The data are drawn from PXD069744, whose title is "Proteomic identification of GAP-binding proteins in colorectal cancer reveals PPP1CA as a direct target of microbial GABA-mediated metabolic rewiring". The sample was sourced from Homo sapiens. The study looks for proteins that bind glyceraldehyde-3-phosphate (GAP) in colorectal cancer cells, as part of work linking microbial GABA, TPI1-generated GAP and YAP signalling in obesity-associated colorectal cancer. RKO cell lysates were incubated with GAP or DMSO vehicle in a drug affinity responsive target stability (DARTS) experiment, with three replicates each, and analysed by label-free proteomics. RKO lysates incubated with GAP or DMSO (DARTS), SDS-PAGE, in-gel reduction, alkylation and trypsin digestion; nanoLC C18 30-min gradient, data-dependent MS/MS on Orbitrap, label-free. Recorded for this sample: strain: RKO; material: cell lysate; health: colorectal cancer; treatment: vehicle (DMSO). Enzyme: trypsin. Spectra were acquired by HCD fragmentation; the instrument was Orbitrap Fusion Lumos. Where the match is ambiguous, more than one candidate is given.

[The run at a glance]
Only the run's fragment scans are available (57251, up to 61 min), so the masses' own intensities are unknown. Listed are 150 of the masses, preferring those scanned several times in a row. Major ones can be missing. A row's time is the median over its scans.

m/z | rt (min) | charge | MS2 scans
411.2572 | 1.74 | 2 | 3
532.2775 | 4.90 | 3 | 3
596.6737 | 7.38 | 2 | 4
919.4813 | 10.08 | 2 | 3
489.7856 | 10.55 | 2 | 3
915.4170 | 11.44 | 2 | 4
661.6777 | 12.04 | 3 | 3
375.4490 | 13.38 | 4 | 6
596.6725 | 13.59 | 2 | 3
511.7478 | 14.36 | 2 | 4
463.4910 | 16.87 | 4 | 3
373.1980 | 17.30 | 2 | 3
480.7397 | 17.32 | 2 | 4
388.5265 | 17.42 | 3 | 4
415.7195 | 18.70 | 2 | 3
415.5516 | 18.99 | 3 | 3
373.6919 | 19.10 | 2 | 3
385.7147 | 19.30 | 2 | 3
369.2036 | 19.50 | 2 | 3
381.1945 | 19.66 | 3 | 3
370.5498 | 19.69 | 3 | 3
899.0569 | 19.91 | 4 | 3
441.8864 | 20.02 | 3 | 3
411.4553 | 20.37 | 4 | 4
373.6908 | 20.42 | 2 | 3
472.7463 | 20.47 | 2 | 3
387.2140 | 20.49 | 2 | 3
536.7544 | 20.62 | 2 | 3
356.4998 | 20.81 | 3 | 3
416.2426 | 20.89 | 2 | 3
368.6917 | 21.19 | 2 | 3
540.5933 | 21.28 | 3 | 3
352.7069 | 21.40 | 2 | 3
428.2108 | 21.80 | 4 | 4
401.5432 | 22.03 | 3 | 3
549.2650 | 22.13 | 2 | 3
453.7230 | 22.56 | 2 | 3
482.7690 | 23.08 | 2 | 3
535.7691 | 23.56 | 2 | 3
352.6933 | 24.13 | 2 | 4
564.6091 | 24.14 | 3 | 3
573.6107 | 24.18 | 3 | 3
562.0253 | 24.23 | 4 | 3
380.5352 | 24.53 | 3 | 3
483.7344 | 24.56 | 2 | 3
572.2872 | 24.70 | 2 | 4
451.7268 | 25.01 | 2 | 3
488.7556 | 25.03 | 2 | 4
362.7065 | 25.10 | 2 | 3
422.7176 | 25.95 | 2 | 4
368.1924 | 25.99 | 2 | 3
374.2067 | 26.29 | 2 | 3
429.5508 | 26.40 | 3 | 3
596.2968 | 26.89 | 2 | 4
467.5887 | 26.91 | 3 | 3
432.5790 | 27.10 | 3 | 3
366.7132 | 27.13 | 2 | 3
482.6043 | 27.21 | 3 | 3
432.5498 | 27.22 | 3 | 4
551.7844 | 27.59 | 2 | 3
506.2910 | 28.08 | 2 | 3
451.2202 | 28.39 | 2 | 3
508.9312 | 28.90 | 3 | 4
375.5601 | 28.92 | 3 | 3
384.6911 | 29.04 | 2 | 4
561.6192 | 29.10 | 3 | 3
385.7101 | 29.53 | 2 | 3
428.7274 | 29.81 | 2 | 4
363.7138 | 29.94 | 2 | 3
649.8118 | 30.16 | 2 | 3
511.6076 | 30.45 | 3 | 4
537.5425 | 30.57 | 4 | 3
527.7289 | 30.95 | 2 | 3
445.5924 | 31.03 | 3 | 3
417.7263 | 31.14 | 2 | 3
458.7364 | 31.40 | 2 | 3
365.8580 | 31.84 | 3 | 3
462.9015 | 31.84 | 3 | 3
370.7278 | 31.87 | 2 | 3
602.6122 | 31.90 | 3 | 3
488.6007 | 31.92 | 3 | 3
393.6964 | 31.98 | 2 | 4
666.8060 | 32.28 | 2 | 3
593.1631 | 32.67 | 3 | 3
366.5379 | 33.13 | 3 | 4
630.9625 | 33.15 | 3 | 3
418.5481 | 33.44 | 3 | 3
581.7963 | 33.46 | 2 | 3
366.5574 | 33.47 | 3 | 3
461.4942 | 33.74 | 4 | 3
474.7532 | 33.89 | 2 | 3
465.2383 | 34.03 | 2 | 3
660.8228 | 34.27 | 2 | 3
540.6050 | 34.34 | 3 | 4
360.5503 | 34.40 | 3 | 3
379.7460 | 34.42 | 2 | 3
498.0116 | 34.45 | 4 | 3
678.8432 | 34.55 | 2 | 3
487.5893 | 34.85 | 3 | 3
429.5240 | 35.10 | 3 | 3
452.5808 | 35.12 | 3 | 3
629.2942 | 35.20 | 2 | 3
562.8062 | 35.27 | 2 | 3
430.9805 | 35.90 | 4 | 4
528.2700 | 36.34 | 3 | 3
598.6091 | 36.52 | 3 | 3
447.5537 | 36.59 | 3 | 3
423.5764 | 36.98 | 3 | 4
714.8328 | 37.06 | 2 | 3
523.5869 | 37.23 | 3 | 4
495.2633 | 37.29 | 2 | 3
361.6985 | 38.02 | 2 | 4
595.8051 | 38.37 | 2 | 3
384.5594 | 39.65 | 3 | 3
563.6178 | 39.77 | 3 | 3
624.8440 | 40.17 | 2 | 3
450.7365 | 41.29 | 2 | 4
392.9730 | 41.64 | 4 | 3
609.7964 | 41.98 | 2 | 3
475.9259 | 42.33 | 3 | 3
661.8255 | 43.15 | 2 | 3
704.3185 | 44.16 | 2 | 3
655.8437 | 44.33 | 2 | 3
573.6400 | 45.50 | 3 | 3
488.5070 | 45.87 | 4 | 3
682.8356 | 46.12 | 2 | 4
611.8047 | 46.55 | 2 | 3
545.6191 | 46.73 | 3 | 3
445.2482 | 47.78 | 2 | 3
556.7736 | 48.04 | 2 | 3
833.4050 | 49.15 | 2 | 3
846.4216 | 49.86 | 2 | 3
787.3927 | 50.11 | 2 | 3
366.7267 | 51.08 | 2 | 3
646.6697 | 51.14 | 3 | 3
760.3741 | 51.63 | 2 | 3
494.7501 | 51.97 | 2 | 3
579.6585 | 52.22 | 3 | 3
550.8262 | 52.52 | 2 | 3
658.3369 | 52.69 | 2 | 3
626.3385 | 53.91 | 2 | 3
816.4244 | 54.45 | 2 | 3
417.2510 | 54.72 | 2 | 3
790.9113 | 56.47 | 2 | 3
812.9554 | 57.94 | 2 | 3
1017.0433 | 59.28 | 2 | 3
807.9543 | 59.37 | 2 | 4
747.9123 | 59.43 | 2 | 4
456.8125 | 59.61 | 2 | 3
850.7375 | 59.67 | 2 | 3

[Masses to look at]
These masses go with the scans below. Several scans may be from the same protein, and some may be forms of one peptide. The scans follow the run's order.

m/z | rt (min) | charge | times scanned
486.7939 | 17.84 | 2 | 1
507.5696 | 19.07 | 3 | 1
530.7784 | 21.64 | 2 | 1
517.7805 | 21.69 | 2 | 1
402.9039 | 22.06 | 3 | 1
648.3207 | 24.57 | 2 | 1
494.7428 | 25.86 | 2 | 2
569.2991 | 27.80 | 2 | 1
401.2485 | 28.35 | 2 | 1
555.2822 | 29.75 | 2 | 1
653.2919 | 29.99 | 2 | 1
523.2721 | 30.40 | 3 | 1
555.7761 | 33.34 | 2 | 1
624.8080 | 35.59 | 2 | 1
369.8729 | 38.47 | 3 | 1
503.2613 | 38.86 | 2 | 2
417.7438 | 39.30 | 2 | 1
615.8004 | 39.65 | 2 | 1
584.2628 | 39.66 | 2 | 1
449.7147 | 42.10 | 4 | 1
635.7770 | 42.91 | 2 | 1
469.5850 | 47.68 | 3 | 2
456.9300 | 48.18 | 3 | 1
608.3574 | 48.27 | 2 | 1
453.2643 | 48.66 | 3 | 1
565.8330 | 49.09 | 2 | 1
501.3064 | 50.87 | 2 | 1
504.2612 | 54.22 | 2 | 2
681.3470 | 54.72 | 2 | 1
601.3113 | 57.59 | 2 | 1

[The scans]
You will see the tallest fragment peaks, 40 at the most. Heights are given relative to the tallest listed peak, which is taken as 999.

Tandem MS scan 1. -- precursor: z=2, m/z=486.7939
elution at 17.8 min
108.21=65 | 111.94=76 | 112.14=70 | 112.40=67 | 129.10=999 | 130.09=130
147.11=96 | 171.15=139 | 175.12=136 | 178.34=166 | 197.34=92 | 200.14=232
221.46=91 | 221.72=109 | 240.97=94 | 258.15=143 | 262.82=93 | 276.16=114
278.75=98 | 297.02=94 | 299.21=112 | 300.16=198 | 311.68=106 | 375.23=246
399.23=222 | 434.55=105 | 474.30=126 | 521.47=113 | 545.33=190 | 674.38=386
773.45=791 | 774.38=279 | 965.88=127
Sequences that fit:
* AKVEAVVEK, probability 0.99
Source protein: Bifunctional polynucleotide phosphatase/kinase (PNKP, Q96T60)
Peaks accounted for:
* 147.11 = y1 +K
* 276.16 = y2 +E
* 375.23 = y3 +V
* 474.30 = y4 +V
* 545.33 = y5 +A
* 674.38 = y6 +E
* 773.45 = y7 +V
* 200.14 = b2 +AK
* 299.21 = b3 +V
* 129.10 = y1-H2O
* 130.09 = y1-NH3
* 258.15 = y2-H2O
* 300.16 = internal-VEA
* 399.23 = internal-VEAV

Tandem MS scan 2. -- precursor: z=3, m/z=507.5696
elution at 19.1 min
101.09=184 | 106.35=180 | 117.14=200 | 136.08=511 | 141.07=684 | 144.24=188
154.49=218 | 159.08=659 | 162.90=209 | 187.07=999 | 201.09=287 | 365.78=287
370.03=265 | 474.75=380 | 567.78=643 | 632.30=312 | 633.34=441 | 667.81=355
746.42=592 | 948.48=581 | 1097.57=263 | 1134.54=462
Sequences that fit:
* ADAEGESDLENSRK, probability 0.90
Source protein: Talin-1 (TLN1, Q9Y490)
Peaks accounted for:
* 633.34 = y5
* 746.42 = y6 +L
* 948.48 = y8 +SD
* 474.75 = y8^2
* 1134.54 = y10 +GE
* 567.78 = y10^2
* 632.30 = y11^2 +E
* 667.81 = y12^2 +A
* 187.07 = b2 +AD
* 159.08 = a2
* 201.09 = internal-AE

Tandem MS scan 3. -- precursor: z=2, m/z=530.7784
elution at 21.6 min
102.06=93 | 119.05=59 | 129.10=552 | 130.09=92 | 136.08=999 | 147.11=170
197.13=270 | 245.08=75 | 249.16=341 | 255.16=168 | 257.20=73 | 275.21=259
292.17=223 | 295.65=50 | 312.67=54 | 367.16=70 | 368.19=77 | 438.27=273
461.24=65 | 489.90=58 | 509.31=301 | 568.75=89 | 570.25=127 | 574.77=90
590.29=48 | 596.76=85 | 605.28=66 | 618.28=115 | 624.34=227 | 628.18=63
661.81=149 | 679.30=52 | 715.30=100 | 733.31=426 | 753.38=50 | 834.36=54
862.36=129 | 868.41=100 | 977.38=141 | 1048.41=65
Sequences that fit: not identified

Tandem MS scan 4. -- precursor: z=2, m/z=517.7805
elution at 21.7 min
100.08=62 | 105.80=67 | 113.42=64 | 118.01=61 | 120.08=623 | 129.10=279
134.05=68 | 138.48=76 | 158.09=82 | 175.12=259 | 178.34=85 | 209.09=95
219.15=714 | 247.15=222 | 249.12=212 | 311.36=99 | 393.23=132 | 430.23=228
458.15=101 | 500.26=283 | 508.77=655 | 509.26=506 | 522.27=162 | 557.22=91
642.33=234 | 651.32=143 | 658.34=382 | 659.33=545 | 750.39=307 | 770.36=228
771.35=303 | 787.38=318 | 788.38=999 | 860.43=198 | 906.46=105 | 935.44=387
Sequences that fit:
* QRVEQ[+0.9840]FAR, probability 0.99
Source protein: Serine hydroxymethyltransferase, mitochondrial (SHMT2, P34897)
Peaks accounted for:
* 175.12 = y1 +R
* 393.23 = y3 +FA
* 522.27 = y4 +Q[+0.9840]
* 651.32 = y5 +E
* 750.39 = y6 +V
* 642.33 = b5
* 860.43 = b7 +FA
* 158.09 = y1-NH3
* 508.77 = precursor-H2O^2
* 509.26 = precursor-NH3^2
* 120.08 = immonium F

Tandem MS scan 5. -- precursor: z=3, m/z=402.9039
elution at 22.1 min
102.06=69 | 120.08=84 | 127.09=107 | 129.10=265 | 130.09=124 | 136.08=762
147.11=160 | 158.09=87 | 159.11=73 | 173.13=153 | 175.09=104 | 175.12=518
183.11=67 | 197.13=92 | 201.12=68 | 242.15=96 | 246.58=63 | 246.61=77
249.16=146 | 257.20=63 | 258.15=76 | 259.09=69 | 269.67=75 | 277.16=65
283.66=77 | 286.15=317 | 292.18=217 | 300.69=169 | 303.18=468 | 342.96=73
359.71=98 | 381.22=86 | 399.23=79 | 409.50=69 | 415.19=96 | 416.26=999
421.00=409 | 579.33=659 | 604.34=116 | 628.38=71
Sequences that fit:
* KKEELYLQR, probability 0.99
Source protein: Structural maintenance of chromosomes protein 4 (SMC4, Q9NTJ3)
Peaks accounted for:
* 175.12 = y1 +R
* 303.18 = y2 +Q
* 416.26 = y3 +L
* 579.33 = y4 +Y
* 257.20 = b2 +KK
* 129.10 = b2^2
* 258.15 = b4^2 +EE
* 158.09 = y1-NH3
* 286.15 = y2-NH3
* 242.15 = internal-LQ
* 249.16 = internal-LY-CO
* 259.09 = internal-EE
* 277.16 = internal-LY
* 102.06 = immonium E
* 136.08 = immonium Y

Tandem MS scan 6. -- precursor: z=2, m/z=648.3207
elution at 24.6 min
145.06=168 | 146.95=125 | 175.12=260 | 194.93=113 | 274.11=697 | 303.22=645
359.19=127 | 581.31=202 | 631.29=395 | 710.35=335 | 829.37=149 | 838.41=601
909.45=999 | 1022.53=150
Sequences that fit:
* SGELAQEYDKR, probability 0.99
Source protein: Structural maintenance of chromosomes protein 1A (SMC1A, Q14683)
Peaks accounted for:
* 175.12 = y1 +R
* 303.22 = y2 +K
* 581.31 = y4 +YD
* 710.35 = y5 +E
* 838.41 = y6 +Q
* 909.45 = y7 +A
* 1022.53 = y8 +L
* 145.06 = b2 +SG
* 274.11 = b3 +E

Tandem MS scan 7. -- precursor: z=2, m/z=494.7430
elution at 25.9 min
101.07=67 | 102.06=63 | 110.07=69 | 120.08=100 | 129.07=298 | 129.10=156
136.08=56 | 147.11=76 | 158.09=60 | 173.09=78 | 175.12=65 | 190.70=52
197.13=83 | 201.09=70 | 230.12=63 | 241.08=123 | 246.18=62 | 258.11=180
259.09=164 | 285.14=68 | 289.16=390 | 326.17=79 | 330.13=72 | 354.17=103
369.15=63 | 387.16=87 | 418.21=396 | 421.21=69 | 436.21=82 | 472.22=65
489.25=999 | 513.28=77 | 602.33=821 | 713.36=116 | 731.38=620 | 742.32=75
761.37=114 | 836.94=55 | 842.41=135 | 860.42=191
Sequences that fit:
* GAEQ[+0.9840]LAEGGR, probability 0.99
Source protein: RNA cytosine C(5)-methyltransferase NSUN2 (NSUN2, Q08J23)
Peaks accounted for:
* 175.12 = y1 +R
* 289.16 = y3 +GG
* 418.21 = y4 +E
* 489.25 = y5 +A
* 602.33 = y6 +L
* 731.38 = y7 +Q[+0.9840]
* 860.42 = y8 +E
* 129.07 = b2 +GA
* 258.11 = b3 +E
* 387.16 = b4 +Q[+0.9840]
* 158.09 = y1-NH3
* 472.22 = y5-NH3
* 713.36 = y7-H2O
* 842.41 = y8-H2O
* 369.15 = b4-H2O
* 101.07 = a2
* 230.12 = a3
* 173.09 = internal-AE-CO
* 201.09 = internal-AE
* 241.08 = internal-EQ[+0.9840]-H2O
* 259.09 = internal-EQ[+0.9840]
* 330.13 = internal-AEQ[+0.9840]
* 102.06 = immonium E

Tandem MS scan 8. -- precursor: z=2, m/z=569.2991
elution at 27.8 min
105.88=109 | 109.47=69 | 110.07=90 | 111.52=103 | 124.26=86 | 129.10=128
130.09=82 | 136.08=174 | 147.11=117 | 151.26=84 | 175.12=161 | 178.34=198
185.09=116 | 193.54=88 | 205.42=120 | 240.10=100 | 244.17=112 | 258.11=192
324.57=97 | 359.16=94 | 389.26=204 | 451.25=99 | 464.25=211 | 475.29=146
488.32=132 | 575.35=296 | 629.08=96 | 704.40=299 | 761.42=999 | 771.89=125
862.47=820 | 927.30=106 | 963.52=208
Sequences that fit:
* SSTTGESVITR, probability 0.99
Source protein: Importin subunit alpha-7 (KPNA6, O60684)
Peaks accounted for:
* 175.12 = y1 +R
* 389.26 = y3 +IT
* 488.32 = y4 +V
* 575.35 = y5 +S
* 704.40 = y6 +E
* 761.42 = y7 +G
* 862.47 = y8 +T
* 963.52 = y9 +T
* 258.11 = b3-H2O
* 359.16 = b4-H2O

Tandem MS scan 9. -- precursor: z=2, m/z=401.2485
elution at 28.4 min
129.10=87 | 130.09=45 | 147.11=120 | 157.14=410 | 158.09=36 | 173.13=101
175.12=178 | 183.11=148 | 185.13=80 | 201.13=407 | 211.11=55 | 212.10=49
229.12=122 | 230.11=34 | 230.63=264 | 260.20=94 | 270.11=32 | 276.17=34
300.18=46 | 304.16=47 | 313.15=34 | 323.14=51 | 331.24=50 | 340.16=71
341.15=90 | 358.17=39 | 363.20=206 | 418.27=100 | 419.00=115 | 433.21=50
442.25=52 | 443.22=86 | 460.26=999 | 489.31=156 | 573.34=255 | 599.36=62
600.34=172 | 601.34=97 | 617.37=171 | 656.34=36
Sequences that fit:
* ALQASALK, probability 0.98
Source protein: Fructose-bisphosphate aldolase A (ALDOA, P04075)
Peaks accounted for:
* 147.11 = y1 +K
* 260.20 = y2 +L
* 331.24 = y3 +A
* 418.27 = y4 +S
* 489.31 = y5 +A
* 617.37 = y6 +Q
* 185.13 = b2 +AL
* 129.10 = y1-H2O
* 130.09 = y1-NH3
* 201.13 = y4-NH3^2
* 599.36 = y6-H2O
* 600.34 = y6-NH3
* 300.18 = y6-H2O^2
* 157.14 = a2
* 212.10 = internal-ASA-H2O
* 230.11 = internal-ASA
* 358.17 = internal-QASA

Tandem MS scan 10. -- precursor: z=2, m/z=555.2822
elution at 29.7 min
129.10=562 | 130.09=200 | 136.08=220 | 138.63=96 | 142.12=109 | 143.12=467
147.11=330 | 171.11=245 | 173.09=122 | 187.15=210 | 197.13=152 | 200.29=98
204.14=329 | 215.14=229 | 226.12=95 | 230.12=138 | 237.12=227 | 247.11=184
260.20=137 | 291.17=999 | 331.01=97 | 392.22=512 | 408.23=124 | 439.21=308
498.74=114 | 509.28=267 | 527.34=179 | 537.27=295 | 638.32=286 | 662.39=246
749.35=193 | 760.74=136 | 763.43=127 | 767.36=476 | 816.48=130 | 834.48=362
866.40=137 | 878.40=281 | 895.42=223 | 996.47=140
Sequences that fit:
* LTQEETNFK, probability 0.99
Source protein: Structural maintenance of chromosomes protein 4 (SMC4, Q9NTJ3)
Peaks accounted for:
* 147.11 = y1 +K
* 408.23 = y3 +NF
* 509.28 = y4 +T
* 638.32 = y5 +E
* 767.36 = y6 +E
* 895.42 = y7 +Q
* 996.47 = y8 +T
* 498.74 = y8^2
* 215.14 = b2 +LT
* 129.10 = y1-H2O
* 130.09 = y1-NH3
* 749.35 = y6-H2O
* 878.40 = y7-NH3
* 439.21 = y7-H2O^2
* 197.13 = b2-H2O
* 187.15 = a2

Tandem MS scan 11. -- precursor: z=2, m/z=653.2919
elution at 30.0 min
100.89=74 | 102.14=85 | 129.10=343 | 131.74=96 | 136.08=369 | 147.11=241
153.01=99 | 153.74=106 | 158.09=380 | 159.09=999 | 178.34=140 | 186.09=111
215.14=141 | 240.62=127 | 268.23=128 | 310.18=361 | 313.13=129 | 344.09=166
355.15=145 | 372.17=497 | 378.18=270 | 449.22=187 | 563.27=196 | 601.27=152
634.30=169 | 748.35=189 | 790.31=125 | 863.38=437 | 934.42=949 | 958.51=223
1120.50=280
Sequences that fit:
* NAWADNANAC[+57.0215]AK, probability 0.99
Source protein: Phosphatidylinositol-3-phosphatase SAC1 (SACM1L, Q9NTJ5)
Peaks accounted for:
* 147.11 = y1 +K
* 378.18 = y3 +C[+57.0215]A
* 449.22 = y4 +A
* 563.27 = y5 +N
* 634.30 = y6 +A
* 748.35 = y7 +N
* 863.38 = y8 +D
* 934.42 = y9 +A
* 1120.50 = y10 +W
* 186.09 = b2 +NA
* 372.17 = b3 +W
* 129.10 = y1-H2O
* 355.15 = b3-NH3
* 158.09 = a2
* 159.09 = immonium W

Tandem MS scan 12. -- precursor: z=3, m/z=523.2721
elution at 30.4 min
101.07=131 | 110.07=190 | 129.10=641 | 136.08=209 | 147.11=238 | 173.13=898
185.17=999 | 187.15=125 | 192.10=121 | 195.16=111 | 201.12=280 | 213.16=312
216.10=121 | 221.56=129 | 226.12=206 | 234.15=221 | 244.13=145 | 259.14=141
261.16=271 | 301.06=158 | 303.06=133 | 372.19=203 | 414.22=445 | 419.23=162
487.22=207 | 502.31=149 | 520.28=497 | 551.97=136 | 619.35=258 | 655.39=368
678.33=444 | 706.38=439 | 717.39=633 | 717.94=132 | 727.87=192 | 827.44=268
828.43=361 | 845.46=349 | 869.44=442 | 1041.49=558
Sequences that fit:
* IVADKD[+57.0215]YSVTANSK, probability 0.65
* IVADK[+57.0215]DYSVTANSK, probability 0.05
* IVAD[+57.0215]KDYSVTANSK, probability 0.05
The fragments leave the site open.
Source protein: L-lactate dehydrogenase B chain (LDHB, P07195), if the peptide is right
Peaks accounted for (top candidate):
* 147.11 = y1 +K
* 234.15 = y2 +S
* 419.23 = y4 +AN
* 520.28 = y5 +T
* 619.35 = y6 +V
* 706.38 = y7 +S
* 869.44 = y8 +Y
* 1041.49 = y9 +D[+57.0215]
* 678.33 = y12^2 +ADK
* 727.87 = y13^2 +V
* 213.16 = b2 +IV
* 129.10 = y1-H2O
* 185.17 = a2
* 173.13 = internal-VT-CO
* 201.12 = internal-VT
* 244.13 = internal-DK
* 487.22 = internal-ADKD[+57.0215]
* 136.08 = immonium Y

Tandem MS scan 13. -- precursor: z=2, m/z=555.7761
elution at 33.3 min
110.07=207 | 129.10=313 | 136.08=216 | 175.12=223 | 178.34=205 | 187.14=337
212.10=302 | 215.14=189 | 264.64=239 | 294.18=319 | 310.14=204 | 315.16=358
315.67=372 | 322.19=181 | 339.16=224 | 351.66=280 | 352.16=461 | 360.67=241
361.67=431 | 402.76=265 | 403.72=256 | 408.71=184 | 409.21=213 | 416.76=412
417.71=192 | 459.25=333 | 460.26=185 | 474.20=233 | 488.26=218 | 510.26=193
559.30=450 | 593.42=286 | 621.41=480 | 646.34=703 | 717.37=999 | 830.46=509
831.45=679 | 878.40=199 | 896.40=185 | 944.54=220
Compared with scan 10, this peptide measures about 0.99 Da heavier. The peaks in common include scan 10's b2. Shifted by that mass: that scan's y3 to 409.21, y4 to 510.26.
Sequences that fit:
* LTQEETN[+0.9840]FK, probability 0.70
Source protein: Structural maintenance of chromosomes protein 4 (SMC4, Q9NTJ3), if the peptide is right
Peaks accounted for:
* 294.18 = y2 +FK
* 409.21 = y3 +N[+0.9840]
* 510.26 = y4 +T
* 215.14 = b2 +LT
* 129.10 = y1-H2O
* 878.40 = y7-H2O
* 187.14 = a2

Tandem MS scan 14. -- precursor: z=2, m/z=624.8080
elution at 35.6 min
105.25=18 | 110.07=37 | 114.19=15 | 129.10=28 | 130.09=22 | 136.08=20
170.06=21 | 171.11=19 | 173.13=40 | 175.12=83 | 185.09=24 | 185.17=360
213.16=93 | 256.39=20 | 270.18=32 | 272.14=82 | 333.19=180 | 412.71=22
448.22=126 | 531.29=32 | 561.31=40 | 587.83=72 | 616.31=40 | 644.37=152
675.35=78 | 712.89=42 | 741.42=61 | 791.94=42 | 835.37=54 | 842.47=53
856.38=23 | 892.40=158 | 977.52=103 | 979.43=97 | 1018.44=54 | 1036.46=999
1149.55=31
Sequences that fit:
* VIGSGC[+57.0215]NLDSAR, probability 0.99
Source protein: L-lactate dehydrogenase B chain (LDHB, P07195) (or a close relative)
Peaks accounted for:
* 175.12 = y1 +R
* 333.19 = y3 +SA
* 448.22 = y4 +D
* 561.31 = y5 +L
* 675.35 = y6 +N
* 835.37 = y7 +C[+57.0215]
* 892.40 = y8 +G
* 979.43 = y9 +S
* 1036.46 = y10 +G
* 1149.55 = y11 +I
* 213.16 = b2 +VI
* 270.18 = b3 +G
* 1018.44 = y10-H2O
* 185.17 = a2
* 171.11 = internal-IG

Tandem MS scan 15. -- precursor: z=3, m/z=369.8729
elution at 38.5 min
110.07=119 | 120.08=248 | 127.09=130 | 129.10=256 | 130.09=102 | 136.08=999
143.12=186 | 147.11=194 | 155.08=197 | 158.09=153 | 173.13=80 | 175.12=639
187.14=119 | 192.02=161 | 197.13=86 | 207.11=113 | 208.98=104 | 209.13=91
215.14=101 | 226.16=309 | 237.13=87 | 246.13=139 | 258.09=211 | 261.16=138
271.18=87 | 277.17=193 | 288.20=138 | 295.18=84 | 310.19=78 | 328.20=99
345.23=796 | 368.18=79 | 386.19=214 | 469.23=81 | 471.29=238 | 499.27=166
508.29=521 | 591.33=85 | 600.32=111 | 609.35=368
Sequences that fit:
* KPC[+57.0215]ITYGLR, probability 0.99
Source protein: Cytosolic non-specific dipeptidase (CNDP2, Q96KP4)
Peaks accounted for:
* 175.12 = y1 +R
* 288.20 = y2 +L
* 345.23 = y3 +G
* 508.29 = y4 +Y
* 226.16 = b2 +KP
* 386.19 = b3 +C[+57.0215]
* 499.27 = b4 +I
* 600.32 = b5 +T
* 158.09 = y1-NH3
* 271.18 = y2-NH3
* 328.20 = y3-NH3
* 591.33 = y5-H2O
* 209.13 = b2-NH3
* 368.18 = b3-H2O
* 187.14 = internal-IT-CO
* 197.13 = internal-IT-H2O
* 215.14 = internal-IT
* 258.09 = internal-PC[+57.0215]
* 136.08 = immonium Y

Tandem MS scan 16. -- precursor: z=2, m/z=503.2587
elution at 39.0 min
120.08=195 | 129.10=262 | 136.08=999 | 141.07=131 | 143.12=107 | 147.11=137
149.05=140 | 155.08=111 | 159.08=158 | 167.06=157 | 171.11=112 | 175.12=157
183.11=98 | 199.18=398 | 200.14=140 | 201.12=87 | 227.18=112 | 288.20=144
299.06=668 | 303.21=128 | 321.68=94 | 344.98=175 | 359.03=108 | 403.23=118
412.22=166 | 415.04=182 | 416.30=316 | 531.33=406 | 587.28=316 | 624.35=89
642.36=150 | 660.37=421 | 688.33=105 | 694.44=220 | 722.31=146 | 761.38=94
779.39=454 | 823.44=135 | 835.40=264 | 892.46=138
Sequences that fit:
* [-17.0265]-QAYEDLRK, probability 0.99
Source protein: Structural maintenance of chromosomes protein 4 (SMC4, Q9NTJ3)
Peaks accounted for:
* 147.11 = y1 +K
* 303.21 = y2 +R
* 416.30 = y3 +L
* 531.33 = y4 +D
* 660.37 = y5 +E
* 823.44 = y6 +Y
* 412.22 = y6^2
* 129.10 = y1-H2O
* 642.36 = y5-H2O
* 321.68 = y5-H2O^2
* 155.08 = a2
* 136.08 = immonium Y

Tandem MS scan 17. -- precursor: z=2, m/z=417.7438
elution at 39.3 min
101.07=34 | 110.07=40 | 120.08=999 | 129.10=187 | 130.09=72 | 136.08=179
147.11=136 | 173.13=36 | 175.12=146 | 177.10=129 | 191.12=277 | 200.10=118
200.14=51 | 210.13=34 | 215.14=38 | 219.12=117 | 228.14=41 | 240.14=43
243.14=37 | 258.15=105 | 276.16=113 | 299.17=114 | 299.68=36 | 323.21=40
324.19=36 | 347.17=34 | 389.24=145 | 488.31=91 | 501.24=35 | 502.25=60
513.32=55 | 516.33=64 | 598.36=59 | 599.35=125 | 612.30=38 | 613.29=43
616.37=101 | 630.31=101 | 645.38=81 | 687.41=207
Sequences that fit:
* FAQVLEK, probability 0.99
Source protein: Long-chain fatty acid transport protein 4 (SLC27A4, Q6P1M0)
Peaks accounted for:
* 147.11 = y1 +K
* 276.16 = y2 +E
* 389.24 = y3 +L
* 488.31 = y4 +V
* 616.37 = y5 +Q
* 687.41 = y6 +A
* 219.12 = b2 +FA
* 347.17 = b3 +Q
* 129.10 = y1-H2O
* 130.09 = y1-NH3
* 258.15 = y2-H2O
* 598.36 = y5-H2O
* 599.35 = y5-NH3
* 299.68 = y5-H2O^2
* 191.12 = a2
* 200.10 = internal-AQ
* 200.14 = internal-QV-CO
* 215.14 = internal-LE-CO
* 228.14 = internal-QV
* 243.14 = internal-LE
* 299.17 = internal-AQV
* 101.07 = immonium Q
* 120.08 = immonium F

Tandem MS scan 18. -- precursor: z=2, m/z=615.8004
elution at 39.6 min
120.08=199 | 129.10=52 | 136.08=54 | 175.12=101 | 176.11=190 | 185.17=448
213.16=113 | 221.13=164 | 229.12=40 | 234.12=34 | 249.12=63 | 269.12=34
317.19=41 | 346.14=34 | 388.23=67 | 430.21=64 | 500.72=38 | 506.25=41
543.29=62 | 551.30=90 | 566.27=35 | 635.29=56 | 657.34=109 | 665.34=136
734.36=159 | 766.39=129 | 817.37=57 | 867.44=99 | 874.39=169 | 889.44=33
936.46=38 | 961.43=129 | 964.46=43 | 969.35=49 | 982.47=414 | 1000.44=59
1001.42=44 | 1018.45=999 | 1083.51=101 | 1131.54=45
Against scan 14, this peptide measures about 18.02 Da lighter. Shared peaks include that scan's b2 and y1. Shifted by that mass: scan 14's y4 to 430.21, y5 to 543.29, y6 to 657.34, y7 to 817.37, y8 to 874.39.
Sequences that fit:
* VIGSGC[+57.0215]NLD[-18.0106]SAR, probability 0.70
* VIGSGC[+57.0215]NLDS[-18.0106]AR, probability 0.20
The fragments leave the site open.
Source protein: L-lactate dehydrogenase B chain (LDHB, P07195) (or a close relative)
Peaks accounted for (top candidate):
* 175.12 = y1 +R
* 430.21 = y4 +D[-18.0106]SA
* 543.29 = y5 +L
* 657.34 = y6 +N
* 817.37 = y7 +C[+57.0215]
* 874.39 = y8 +G
* 961.43 = y9 +S
* 1018.45 = y10 +G
* 1131.54 = y11 +I
* 566.27 = y11^2
* 213.16 = b2 +VI
* 1000.44 = y10-H2O
* 1001.42 = y10-NH3
* 500.72 = y10-H2O^2
* 185.17 = a2

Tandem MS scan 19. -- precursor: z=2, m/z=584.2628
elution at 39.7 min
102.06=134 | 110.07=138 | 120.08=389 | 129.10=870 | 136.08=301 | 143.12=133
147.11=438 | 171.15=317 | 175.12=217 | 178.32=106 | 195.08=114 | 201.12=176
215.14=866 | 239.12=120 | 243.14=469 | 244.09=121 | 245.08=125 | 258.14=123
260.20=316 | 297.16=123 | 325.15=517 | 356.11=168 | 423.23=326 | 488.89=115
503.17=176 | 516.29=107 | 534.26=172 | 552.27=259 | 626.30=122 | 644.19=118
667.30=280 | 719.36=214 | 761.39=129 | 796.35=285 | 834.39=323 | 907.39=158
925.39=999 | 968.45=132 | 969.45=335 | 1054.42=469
Sequences that fit:
* LEEQ[+0.9840]DEFEK, probability 0.99
Source protein: Phosphatidylinositol-3-phosphatase SAC1 (SACM1L, Q9NTJ5)
Peaks accounted for:
* 147.11 = y1 +K
* 423.23 = y3 +FE
* 552.27 = y4 +E
* 667.30 = y5 +D
* 796.35 = y6 +Q[+0.9840]
* 925.39 = y7 +E
* 243.14 = b2 +LE
* 129.10 = y1-H2O
* 258.14 = y2-H2O
* 534.26 = y4-H2O
* 215.14 = a2
* 245.08 = internal-Q[+0.9840]D
* 102.06 = immonium E
* 120.08 = immonium F

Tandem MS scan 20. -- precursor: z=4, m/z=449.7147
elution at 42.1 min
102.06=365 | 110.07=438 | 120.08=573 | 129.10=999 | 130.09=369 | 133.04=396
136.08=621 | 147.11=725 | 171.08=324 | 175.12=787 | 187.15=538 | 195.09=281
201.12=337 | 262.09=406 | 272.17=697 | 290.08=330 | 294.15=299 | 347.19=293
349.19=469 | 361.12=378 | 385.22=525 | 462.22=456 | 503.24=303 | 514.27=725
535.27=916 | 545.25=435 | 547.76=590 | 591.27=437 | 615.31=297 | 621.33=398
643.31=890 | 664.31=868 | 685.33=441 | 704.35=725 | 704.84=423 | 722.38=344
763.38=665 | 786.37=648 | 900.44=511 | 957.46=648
Sequences that fit:
* VC[+57.0215]EALEHGHVEWSSR, probability 0.99
Source protein: Prolyl 3-hydroxylase OGFOD1 (OGFOD1, Q8N543)
Peaks accounted for:
* 175.12 = y1 +R
* 349.19 = y3 +SS
* 535.27 = y4 +W
* 664.31 = y5 +E
* 763.38 = y6 +V
* 900.44 = y7 +H
* 957.46 = y8 +G
* 547.76 = y9^2 +H
* 704.35 = y12^2 +ALE
* 361.12 = internal-C[+57.0215]EA
* 102.06 = immonium E
* 110.07 = immonium H
* 133.04 = immonium C(cam)

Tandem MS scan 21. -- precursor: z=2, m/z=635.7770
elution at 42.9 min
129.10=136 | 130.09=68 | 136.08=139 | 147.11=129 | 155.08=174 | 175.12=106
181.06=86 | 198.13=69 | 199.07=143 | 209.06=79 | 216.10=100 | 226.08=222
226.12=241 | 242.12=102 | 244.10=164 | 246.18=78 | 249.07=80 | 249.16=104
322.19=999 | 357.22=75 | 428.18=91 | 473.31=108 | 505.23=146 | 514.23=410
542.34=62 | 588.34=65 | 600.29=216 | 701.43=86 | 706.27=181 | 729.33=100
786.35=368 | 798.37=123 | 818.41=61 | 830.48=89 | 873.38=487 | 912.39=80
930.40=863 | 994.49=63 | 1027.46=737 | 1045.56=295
Sequences that fit:
* ENPGSGEYDFR, probability 0.99
Source protein: Mitochondrial import inner membrane translocase subunit Tim21 (TIMM21, Q9BVV7)
Peaks accounted for:
* 175.12 = y1 +R
* 322.19 = y2 +F
* 600.29 = y4 +YD
* 729.33 = y5 +E
* 786.35 = y6 +G
* 873.38 = y7 +S
* 930.40 = y8 +G
* 1027.46 = y9 +P
* 514.23 = y9^2
* 244.10 = b2 +EN
* 912.39 = y8-H2O
* 505.23 = y9-H2O^2
* 226.08 = b2-H2O
* 216.10 = a2
* 155.08 = internal-PG
* 242.12 = internal-PGS
* 428.18 = internal-PGSGE
* 136.08 = immonium Y

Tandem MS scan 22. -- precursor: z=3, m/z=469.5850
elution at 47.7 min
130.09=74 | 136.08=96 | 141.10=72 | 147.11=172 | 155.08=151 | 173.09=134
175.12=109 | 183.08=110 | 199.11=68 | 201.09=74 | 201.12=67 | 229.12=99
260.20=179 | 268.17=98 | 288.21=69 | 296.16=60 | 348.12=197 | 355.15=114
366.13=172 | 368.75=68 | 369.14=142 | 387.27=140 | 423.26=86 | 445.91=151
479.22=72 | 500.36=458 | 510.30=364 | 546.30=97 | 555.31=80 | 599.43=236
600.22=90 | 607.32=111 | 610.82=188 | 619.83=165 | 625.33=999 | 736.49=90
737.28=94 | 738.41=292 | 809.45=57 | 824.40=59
Sequences that fit:
* APEEEDHVLVLR, probability 0.99
Source protein: Protein disulfide-isomerase (P4HB, P07237)
Peaks accounted for:
* 175.12 = y1 +R
* 288.21 = y2 +L
* 387.27 = y3 +V
* 500.36 = y4 +L
* 599.43 = y5 +V
* 736.49 = y6 +H
* 368.75 = y6^2
* 555.31 = y9^2 +EED
* 619.83 = y10^2 +E
* 445.91 = y11^3 +P
* 546.30 = y9-H2O^2
* 610.82 = y10-H2O^2
* 141.10 = a2
* 600.22 = internal-PEEED
* 737.28 = internal-PEEEDH

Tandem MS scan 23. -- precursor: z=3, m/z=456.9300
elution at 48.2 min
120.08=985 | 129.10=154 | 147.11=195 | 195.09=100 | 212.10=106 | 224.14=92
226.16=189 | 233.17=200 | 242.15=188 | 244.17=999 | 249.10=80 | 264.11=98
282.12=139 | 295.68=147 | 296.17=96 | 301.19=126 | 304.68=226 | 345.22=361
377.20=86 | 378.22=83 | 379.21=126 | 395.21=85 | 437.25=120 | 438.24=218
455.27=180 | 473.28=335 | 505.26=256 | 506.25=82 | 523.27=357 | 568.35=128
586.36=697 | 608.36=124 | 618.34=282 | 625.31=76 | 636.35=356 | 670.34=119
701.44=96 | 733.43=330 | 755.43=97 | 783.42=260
Sequences that fit:
* LQHGSLFLQTPK, probability 0.99
Source protein: L-lactate dehydrogenase B chain (LDHB, P07195)
Peaks accounted for:
* 147.11 = y1 +K
* 244.17 = y2 +P
* 345.22 = y3 +T
* 473.28 = y4 +Q
* 586.36 = y5 +L
* 733.43 = y6 +F
* 242.15 = b2 +LQ
* 379.21 = b3 +H
* 523.27 = b5 +GS
* 636.35 = b6 +L
* 783.42 = b7 +F
* 129.10 = y1-H2O
* 226.16 = y2-H2O
* 455.27 = y4-H2O
* 568.35 = y5-H2O
* 224.14 = b2-H2O
* 505.26 = b5-H2O
* 506.25 = b5-NH3
* 618.34 = b6-H2O
* 608.36 = a6
* 195.09 = internal-HG
* 264.11 = internal-HGS-H2O
* 282.12 = internal-HGS
* 395.21 = internal-HGSL
* 120.08 = immonium F

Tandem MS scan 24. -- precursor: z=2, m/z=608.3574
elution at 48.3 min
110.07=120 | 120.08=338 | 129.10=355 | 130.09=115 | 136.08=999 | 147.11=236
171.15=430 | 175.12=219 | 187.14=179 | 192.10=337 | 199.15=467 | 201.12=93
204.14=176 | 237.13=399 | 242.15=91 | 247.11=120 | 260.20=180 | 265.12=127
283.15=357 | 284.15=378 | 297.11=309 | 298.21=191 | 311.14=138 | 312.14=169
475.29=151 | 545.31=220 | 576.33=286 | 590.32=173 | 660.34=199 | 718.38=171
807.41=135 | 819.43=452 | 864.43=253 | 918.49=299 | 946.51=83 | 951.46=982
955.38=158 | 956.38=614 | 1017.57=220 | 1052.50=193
Sequences that fit:
* VVVVTGAN[+0.9840]TGIGK, probability 0.99
Source protein: Retinol dehydrogenase 11 (RDH11, Q8TC12)
Peaks accounted for:
* 147.11 = y1 +K
* 204.14 = y2 +G
* 475.29 = y5 +TGI
* 590.32 = y6 +N[+0.9840]
* 718.38 = y8 +GA
* 819.43 = y9 +T
* 918.49 = y10 +V
* 1017.57 = y11 +V
* 199.15 = b2 +VV
* 298.21 = b3 +V
* 129.10 = y1-H2O
* 130.09 = y1-NH3
* 171.15 = a2

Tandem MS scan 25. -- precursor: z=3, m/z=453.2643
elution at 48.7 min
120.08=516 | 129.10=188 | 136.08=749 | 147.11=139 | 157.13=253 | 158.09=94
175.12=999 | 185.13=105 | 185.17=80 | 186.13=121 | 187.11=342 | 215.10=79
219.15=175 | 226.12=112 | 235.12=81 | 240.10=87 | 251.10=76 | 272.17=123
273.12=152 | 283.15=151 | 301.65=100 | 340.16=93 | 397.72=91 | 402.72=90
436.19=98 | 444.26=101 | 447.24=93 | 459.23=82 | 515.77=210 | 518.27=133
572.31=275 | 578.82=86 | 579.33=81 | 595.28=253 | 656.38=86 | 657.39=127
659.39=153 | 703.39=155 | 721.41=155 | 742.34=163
Sequences that fit:
* ALQASALK[+57.0215]AWGGK, probability 0.90
Source protein: Fructose-bisphosphate aldolase A (ALDOA, P04075)
Peaks accounted for:
* 147.11 = y1 +K
* 447.24 = y4 +WGG
* 518.27 = y5 +A
* 703.39 = y6 +K[+57.0215]
* 444.26 = y8^2 +AL
* 185.13 = b2 +AL
* 129.10 = y1-H2O
* 186.13 = y2-H2O
* 187.11 = y2-NH3
* 578.82 = y11-NH3^2
* 157.13 = a2

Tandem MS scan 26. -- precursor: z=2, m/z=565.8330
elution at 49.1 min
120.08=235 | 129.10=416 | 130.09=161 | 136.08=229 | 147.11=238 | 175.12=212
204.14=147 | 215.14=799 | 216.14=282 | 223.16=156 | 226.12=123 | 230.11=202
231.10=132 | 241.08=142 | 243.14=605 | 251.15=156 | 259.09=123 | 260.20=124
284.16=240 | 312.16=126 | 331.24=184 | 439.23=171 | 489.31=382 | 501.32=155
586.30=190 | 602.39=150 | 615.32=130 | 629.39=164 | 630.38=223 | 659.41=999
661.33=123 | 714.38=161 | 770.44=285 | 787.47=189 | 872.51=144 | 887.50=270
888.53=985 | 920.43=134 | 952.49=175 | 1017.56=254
Sequences that fit:
* LQ[+0.9840]TQGLGTALK, probability 0.99
Source protein: ERO1-like protein alpha (ERO1A, Q96HE7) (or a close relative)
Peaks accounted for:
* 147.11 = y1 +K
* 260.20 = y2 +L
* 331.24 = y3 +A
* 489.31 = y5 +GT
* 602.39 = y6 +L
* 659.41 = y7 +G
* 787.47 = y8 +Q
* 888.53 = y9 +T
* 1017.56 = y10 +Q[+0.9840]
* 243.14 = b2 +LQ[+0.9840]
* 129.10 = y1-H2O
* 130.09 = y1-NH3
* 770.44 = y8-NH3
* 215.14 = a2
* 230.11 = internal-TQ
* 231.10 = internal-Q[+0.9840]T

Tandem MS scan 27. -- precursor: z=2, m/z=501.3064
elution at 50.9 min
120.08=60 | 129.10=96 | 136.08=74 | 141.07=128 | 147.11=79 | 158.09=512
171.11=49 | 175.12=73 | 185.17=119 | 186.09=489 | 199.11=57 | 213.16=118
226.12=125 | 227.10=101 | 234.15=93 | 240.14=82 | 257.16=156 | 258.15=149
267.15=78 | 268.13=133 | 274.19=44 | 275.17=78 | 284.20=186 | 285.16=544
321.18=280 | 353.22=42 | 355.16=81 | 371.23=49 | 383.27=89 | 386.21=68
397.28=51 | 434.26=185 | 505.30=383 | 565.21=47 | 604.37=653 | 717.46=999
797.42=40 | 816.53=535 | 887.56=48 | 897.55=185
Sequences that fit:
* NAVIVALSSK, probability 0.99
Source protein: Ubiquitin-conjugating enzyme E2 K (UBE2K, P61086)
Peaks accounted for:
* 147.11 = y1 +K
* 234.15 = y2 +S
* 321.18 = y3 +S
* 434.26 = y4 +L
* 505.30 = y5 +A
* 604.37 = y6 +V
* 717.46 = y7 +I
* 816.53 = y8 +V
* 887.56 = y9 +A
* 186.09 = b2 +NA
* 285.16 = b3 +V
* 129.10 = y1-H2O
* 267.15 = b3-H2O
* 268.13 = b3-NH3
* 158.09 = a2
* 257.16 = a3
* 171.11 = internal-AV
* 185.17 = internal-VI-CO
* 213.16 = internal-VI
* 284.20 = internal-AVI
* 371.23 = internal-VALS
* 383.27 = internal-AVIV
* 397.28 = internal-IVAL

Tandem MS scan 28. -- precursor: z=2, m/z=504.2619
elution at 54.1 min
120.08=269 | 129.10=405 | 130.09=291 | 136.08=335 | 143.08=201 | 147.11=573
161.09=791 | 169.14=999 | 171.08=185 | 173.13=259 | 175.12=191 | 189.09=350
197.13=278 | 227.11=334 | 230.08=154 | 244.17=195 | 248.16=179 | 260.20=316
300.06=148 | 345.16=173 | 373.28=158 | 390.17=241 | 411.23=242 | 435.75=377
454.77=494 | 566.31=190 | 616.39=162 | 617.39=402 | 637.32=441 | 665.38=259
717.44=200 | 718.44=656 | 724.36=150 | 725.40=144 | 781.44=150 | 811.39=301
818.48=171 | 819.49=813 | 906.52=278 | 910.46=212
Sequences that fit:
* PVSSPEYTK, probability 0.99
Source protein: Ubiquitin-conjugating enzyme E2 K (UBE2K, P61086)
Peaks accounted for:
* 147.11 = y1 +K
* 248.16 = y2 +T
* 411.23 = y3 +Y
* 637.32 = y5 +PE
* 724.36 = y6 +S
* 811.39 = y7 +S
* 910.46 = y8 +V
* 197.13 = b2 +PV
* 129.10 = y1-H2O
* 130.09 = y1-NH3
* 169.14 = a2
* 390.17 = internal-PEY
* 136.08 = immonium Y

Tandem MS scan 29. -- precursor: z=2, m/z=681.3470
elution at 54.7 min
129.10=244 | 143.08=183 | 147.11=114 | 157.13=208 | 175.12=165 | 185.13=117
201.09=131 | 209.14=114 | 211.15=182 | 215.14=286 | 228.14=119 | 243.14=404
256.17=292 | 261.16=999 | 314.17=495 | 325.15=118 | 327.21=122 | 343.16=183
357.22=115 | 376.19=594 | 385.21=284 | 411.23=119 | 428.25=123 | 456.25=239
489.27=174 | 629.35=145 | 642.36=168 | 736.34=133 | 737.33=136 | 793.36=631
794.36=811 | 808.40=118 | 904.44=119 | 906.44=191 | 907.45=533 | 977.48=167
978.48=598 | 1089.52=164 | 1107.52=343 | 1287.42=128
Sequences that fit:
* AALEALGSC[+57.0215]LN[+0.9840]NK, probability 0.95
Source protein: Serine hydroxymethyltransferase, mitochondrial (SHMT2, P34897)
Peaks accounted for:
* 147.11 = y1 +K
* 261.16 = y2 +N
* 376.19 = y3 +N[+0.9840]
* 489.27 = y4 +L
* 736.34 = y6 +SC[+57.0215]
* 793.36 = y7 +G
* 906.44 = y8 +L
* 977.48 = y9 +A
* 143.08 = b2 +AA
* 256.17 = b3 +L
* 385.21 = b4 +E
* 456.25 = b5 +A
* 129.10 = y1-H2O
* 357.22 = a4
* 428.25 = a5
* 314.17 = internal-ALE
* 343.16 = internal-LN[+0.9840]N

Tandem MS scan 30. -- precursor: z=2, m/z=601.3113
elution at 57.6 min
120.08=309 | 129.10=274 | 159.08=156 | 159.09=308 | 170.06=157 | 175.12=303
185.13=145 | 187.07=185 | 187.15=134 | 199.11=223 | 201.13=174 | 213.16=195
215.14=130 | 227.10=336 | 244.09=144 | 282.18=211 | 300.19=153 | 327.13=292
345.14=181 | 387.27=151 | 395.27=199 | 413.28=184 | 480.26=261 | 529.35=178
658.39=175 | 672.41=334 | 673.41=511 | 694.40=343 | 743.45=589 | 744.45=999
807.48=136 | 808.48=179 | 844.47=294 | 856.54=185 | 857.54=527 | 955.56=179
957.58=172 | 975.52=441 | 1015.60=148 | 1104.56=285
Sequences that fit:
* PEMWELLQR, probability 0.99
Source protein: Serine hydroxymethyltransferase, mitochondrial (SHMT2, P34897)
Peaks accounted for:
* 175.12 = y1 +R
* 529.35 = y4 +LLQ
* 658.39 = y5 +E
* 844.47 = y6 +W
* 975.52 = y7 +M
* 1104.56 = y8 +E
* 227.10 = b2 +PE
* 199.11 = a2
* 159.09 = immonium W

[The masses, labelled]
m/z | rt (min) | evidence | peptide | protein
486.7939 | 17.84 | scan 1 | AKVEAVVEK | PNKP
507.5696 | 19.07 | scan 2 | ADAEGESDLENSRK | TLN1
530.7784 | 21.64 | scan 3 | unknown | -
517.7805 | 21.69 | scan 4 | QRVEQ[+0.9840]FAR | SHMT2
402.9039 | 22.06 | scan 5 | KKEELYLQR | SMC4
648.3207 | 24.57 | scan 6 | SGELAQEYDKR | SMC1A
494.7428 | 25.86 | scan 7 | GAEQ[+0.9840]LAEGGR | NSUN2
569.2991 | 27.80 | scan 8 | SSTTGESVITR | KPNA6
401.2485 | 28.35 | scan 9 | ALQASALK | ALDOA
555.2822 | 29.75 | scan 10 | LTQEETNFK | SMC4
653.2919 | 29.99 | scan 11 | NAWADNANAC[+57.0215]AK | SACM1L
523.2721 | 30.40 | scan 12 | IVADKD[+57.0215]YSVTANSK (uncertain) | LDHB, if the peptide is right
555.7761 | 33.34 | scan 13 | LTQEETN[+0.9840]FK (uncertain) | SMC4, if the peptide is right
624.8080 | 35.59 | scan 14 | VIGSGC[+57.0215]NLDSAR | LDHB (or a close relative)
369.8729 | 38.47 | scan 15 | KPC[+57.0215]ITYGLR | CNDP2
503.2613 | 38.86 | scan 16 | [-17.0265]-QAYEDLRK | SMC4
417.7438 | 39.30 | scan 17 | FAQVLEK | SLC27A4
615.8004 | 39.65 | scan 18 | VIGSGC[+57.0215]NLD[-18.0106]SAR (site uncertain) | LDHB (or a close relative)
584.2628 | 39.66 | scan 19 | LEEQ[+0.9840]DEFEK | SACM1L
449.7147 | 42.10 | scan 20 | VC[+57.0215]EALEHGHVEWSSR | OGFOD1
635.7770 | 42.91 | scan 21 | ENPGSGEYDFR | TIMM21
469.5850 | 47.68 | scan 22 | APEEEDHVLVLR | P4HB
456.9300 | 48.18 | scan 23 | LQHGSLFLQTPK | LDHB
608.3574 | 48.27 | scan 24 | VVVVTGAN[+0.9840]TGIGK | RDH11
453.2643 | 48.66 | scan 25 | ALQASALK[+57.0215]AWGGK | ALDOA
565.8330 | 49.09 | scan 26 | LQ[+0.9840]TQGLGTALK | ERO1A (or a close relative)
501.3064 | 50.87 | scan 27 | NAVIVALSSK | UBE2K
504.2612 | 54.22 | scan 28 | PVSSPEYTK | UBE2K
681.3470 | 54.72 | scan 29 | AALEALGSC[+57.0215]LN[+0.9840]NK | SHMT2
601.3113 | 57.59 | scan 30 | PEMWELLQR | SHMT2

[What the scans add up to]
- Scans 4, 29 and 30: 3 peptides of Serine hydroxymethyltransferase, mitochondrial (SHMT2, P34897). These scans cover residues 54-62, 83-95 and 487-494 of its 504 residues.
- Scans 5, 10 and 16: 3 peptides of Structural maintenance of chromosomes protein 4 (SMC4, Q9NTJ3). These scans cover residues 565-573, 1098-1106 and 1122-1129 of its 1288 residues. Scan 13 may belong here too.
- Scans 9 and 25: 2 peptides of Fructose-bisphosphate aldolase A (ALDOA, P04075). These scans cover residues 305-317 of its 364 residues.
- Scans 11 and 19: 2 peptides of Phosphatidylinositol-3-phosphatase SAC1 (SACM1L, Q9NTJ5). These scans cover residues 424-432 and 436-447 of its 587 residues.
- Scans 14, 18 and 23: 2 peptides of L-lactate dehydrogenase B chain (LDHB, P07195). These scans cover residues 66-77 and 159-170 of its 334 residues. 1 of the peptides could also come from a close relative. Scan 12 may belong here too.
- Scans 27 and 28: 2 peptides of Ubiquitin-conjugating enzyme E2 K (UBE2K, P61086). These scans cover residues 156-164 and 177-186 of its 200 residues.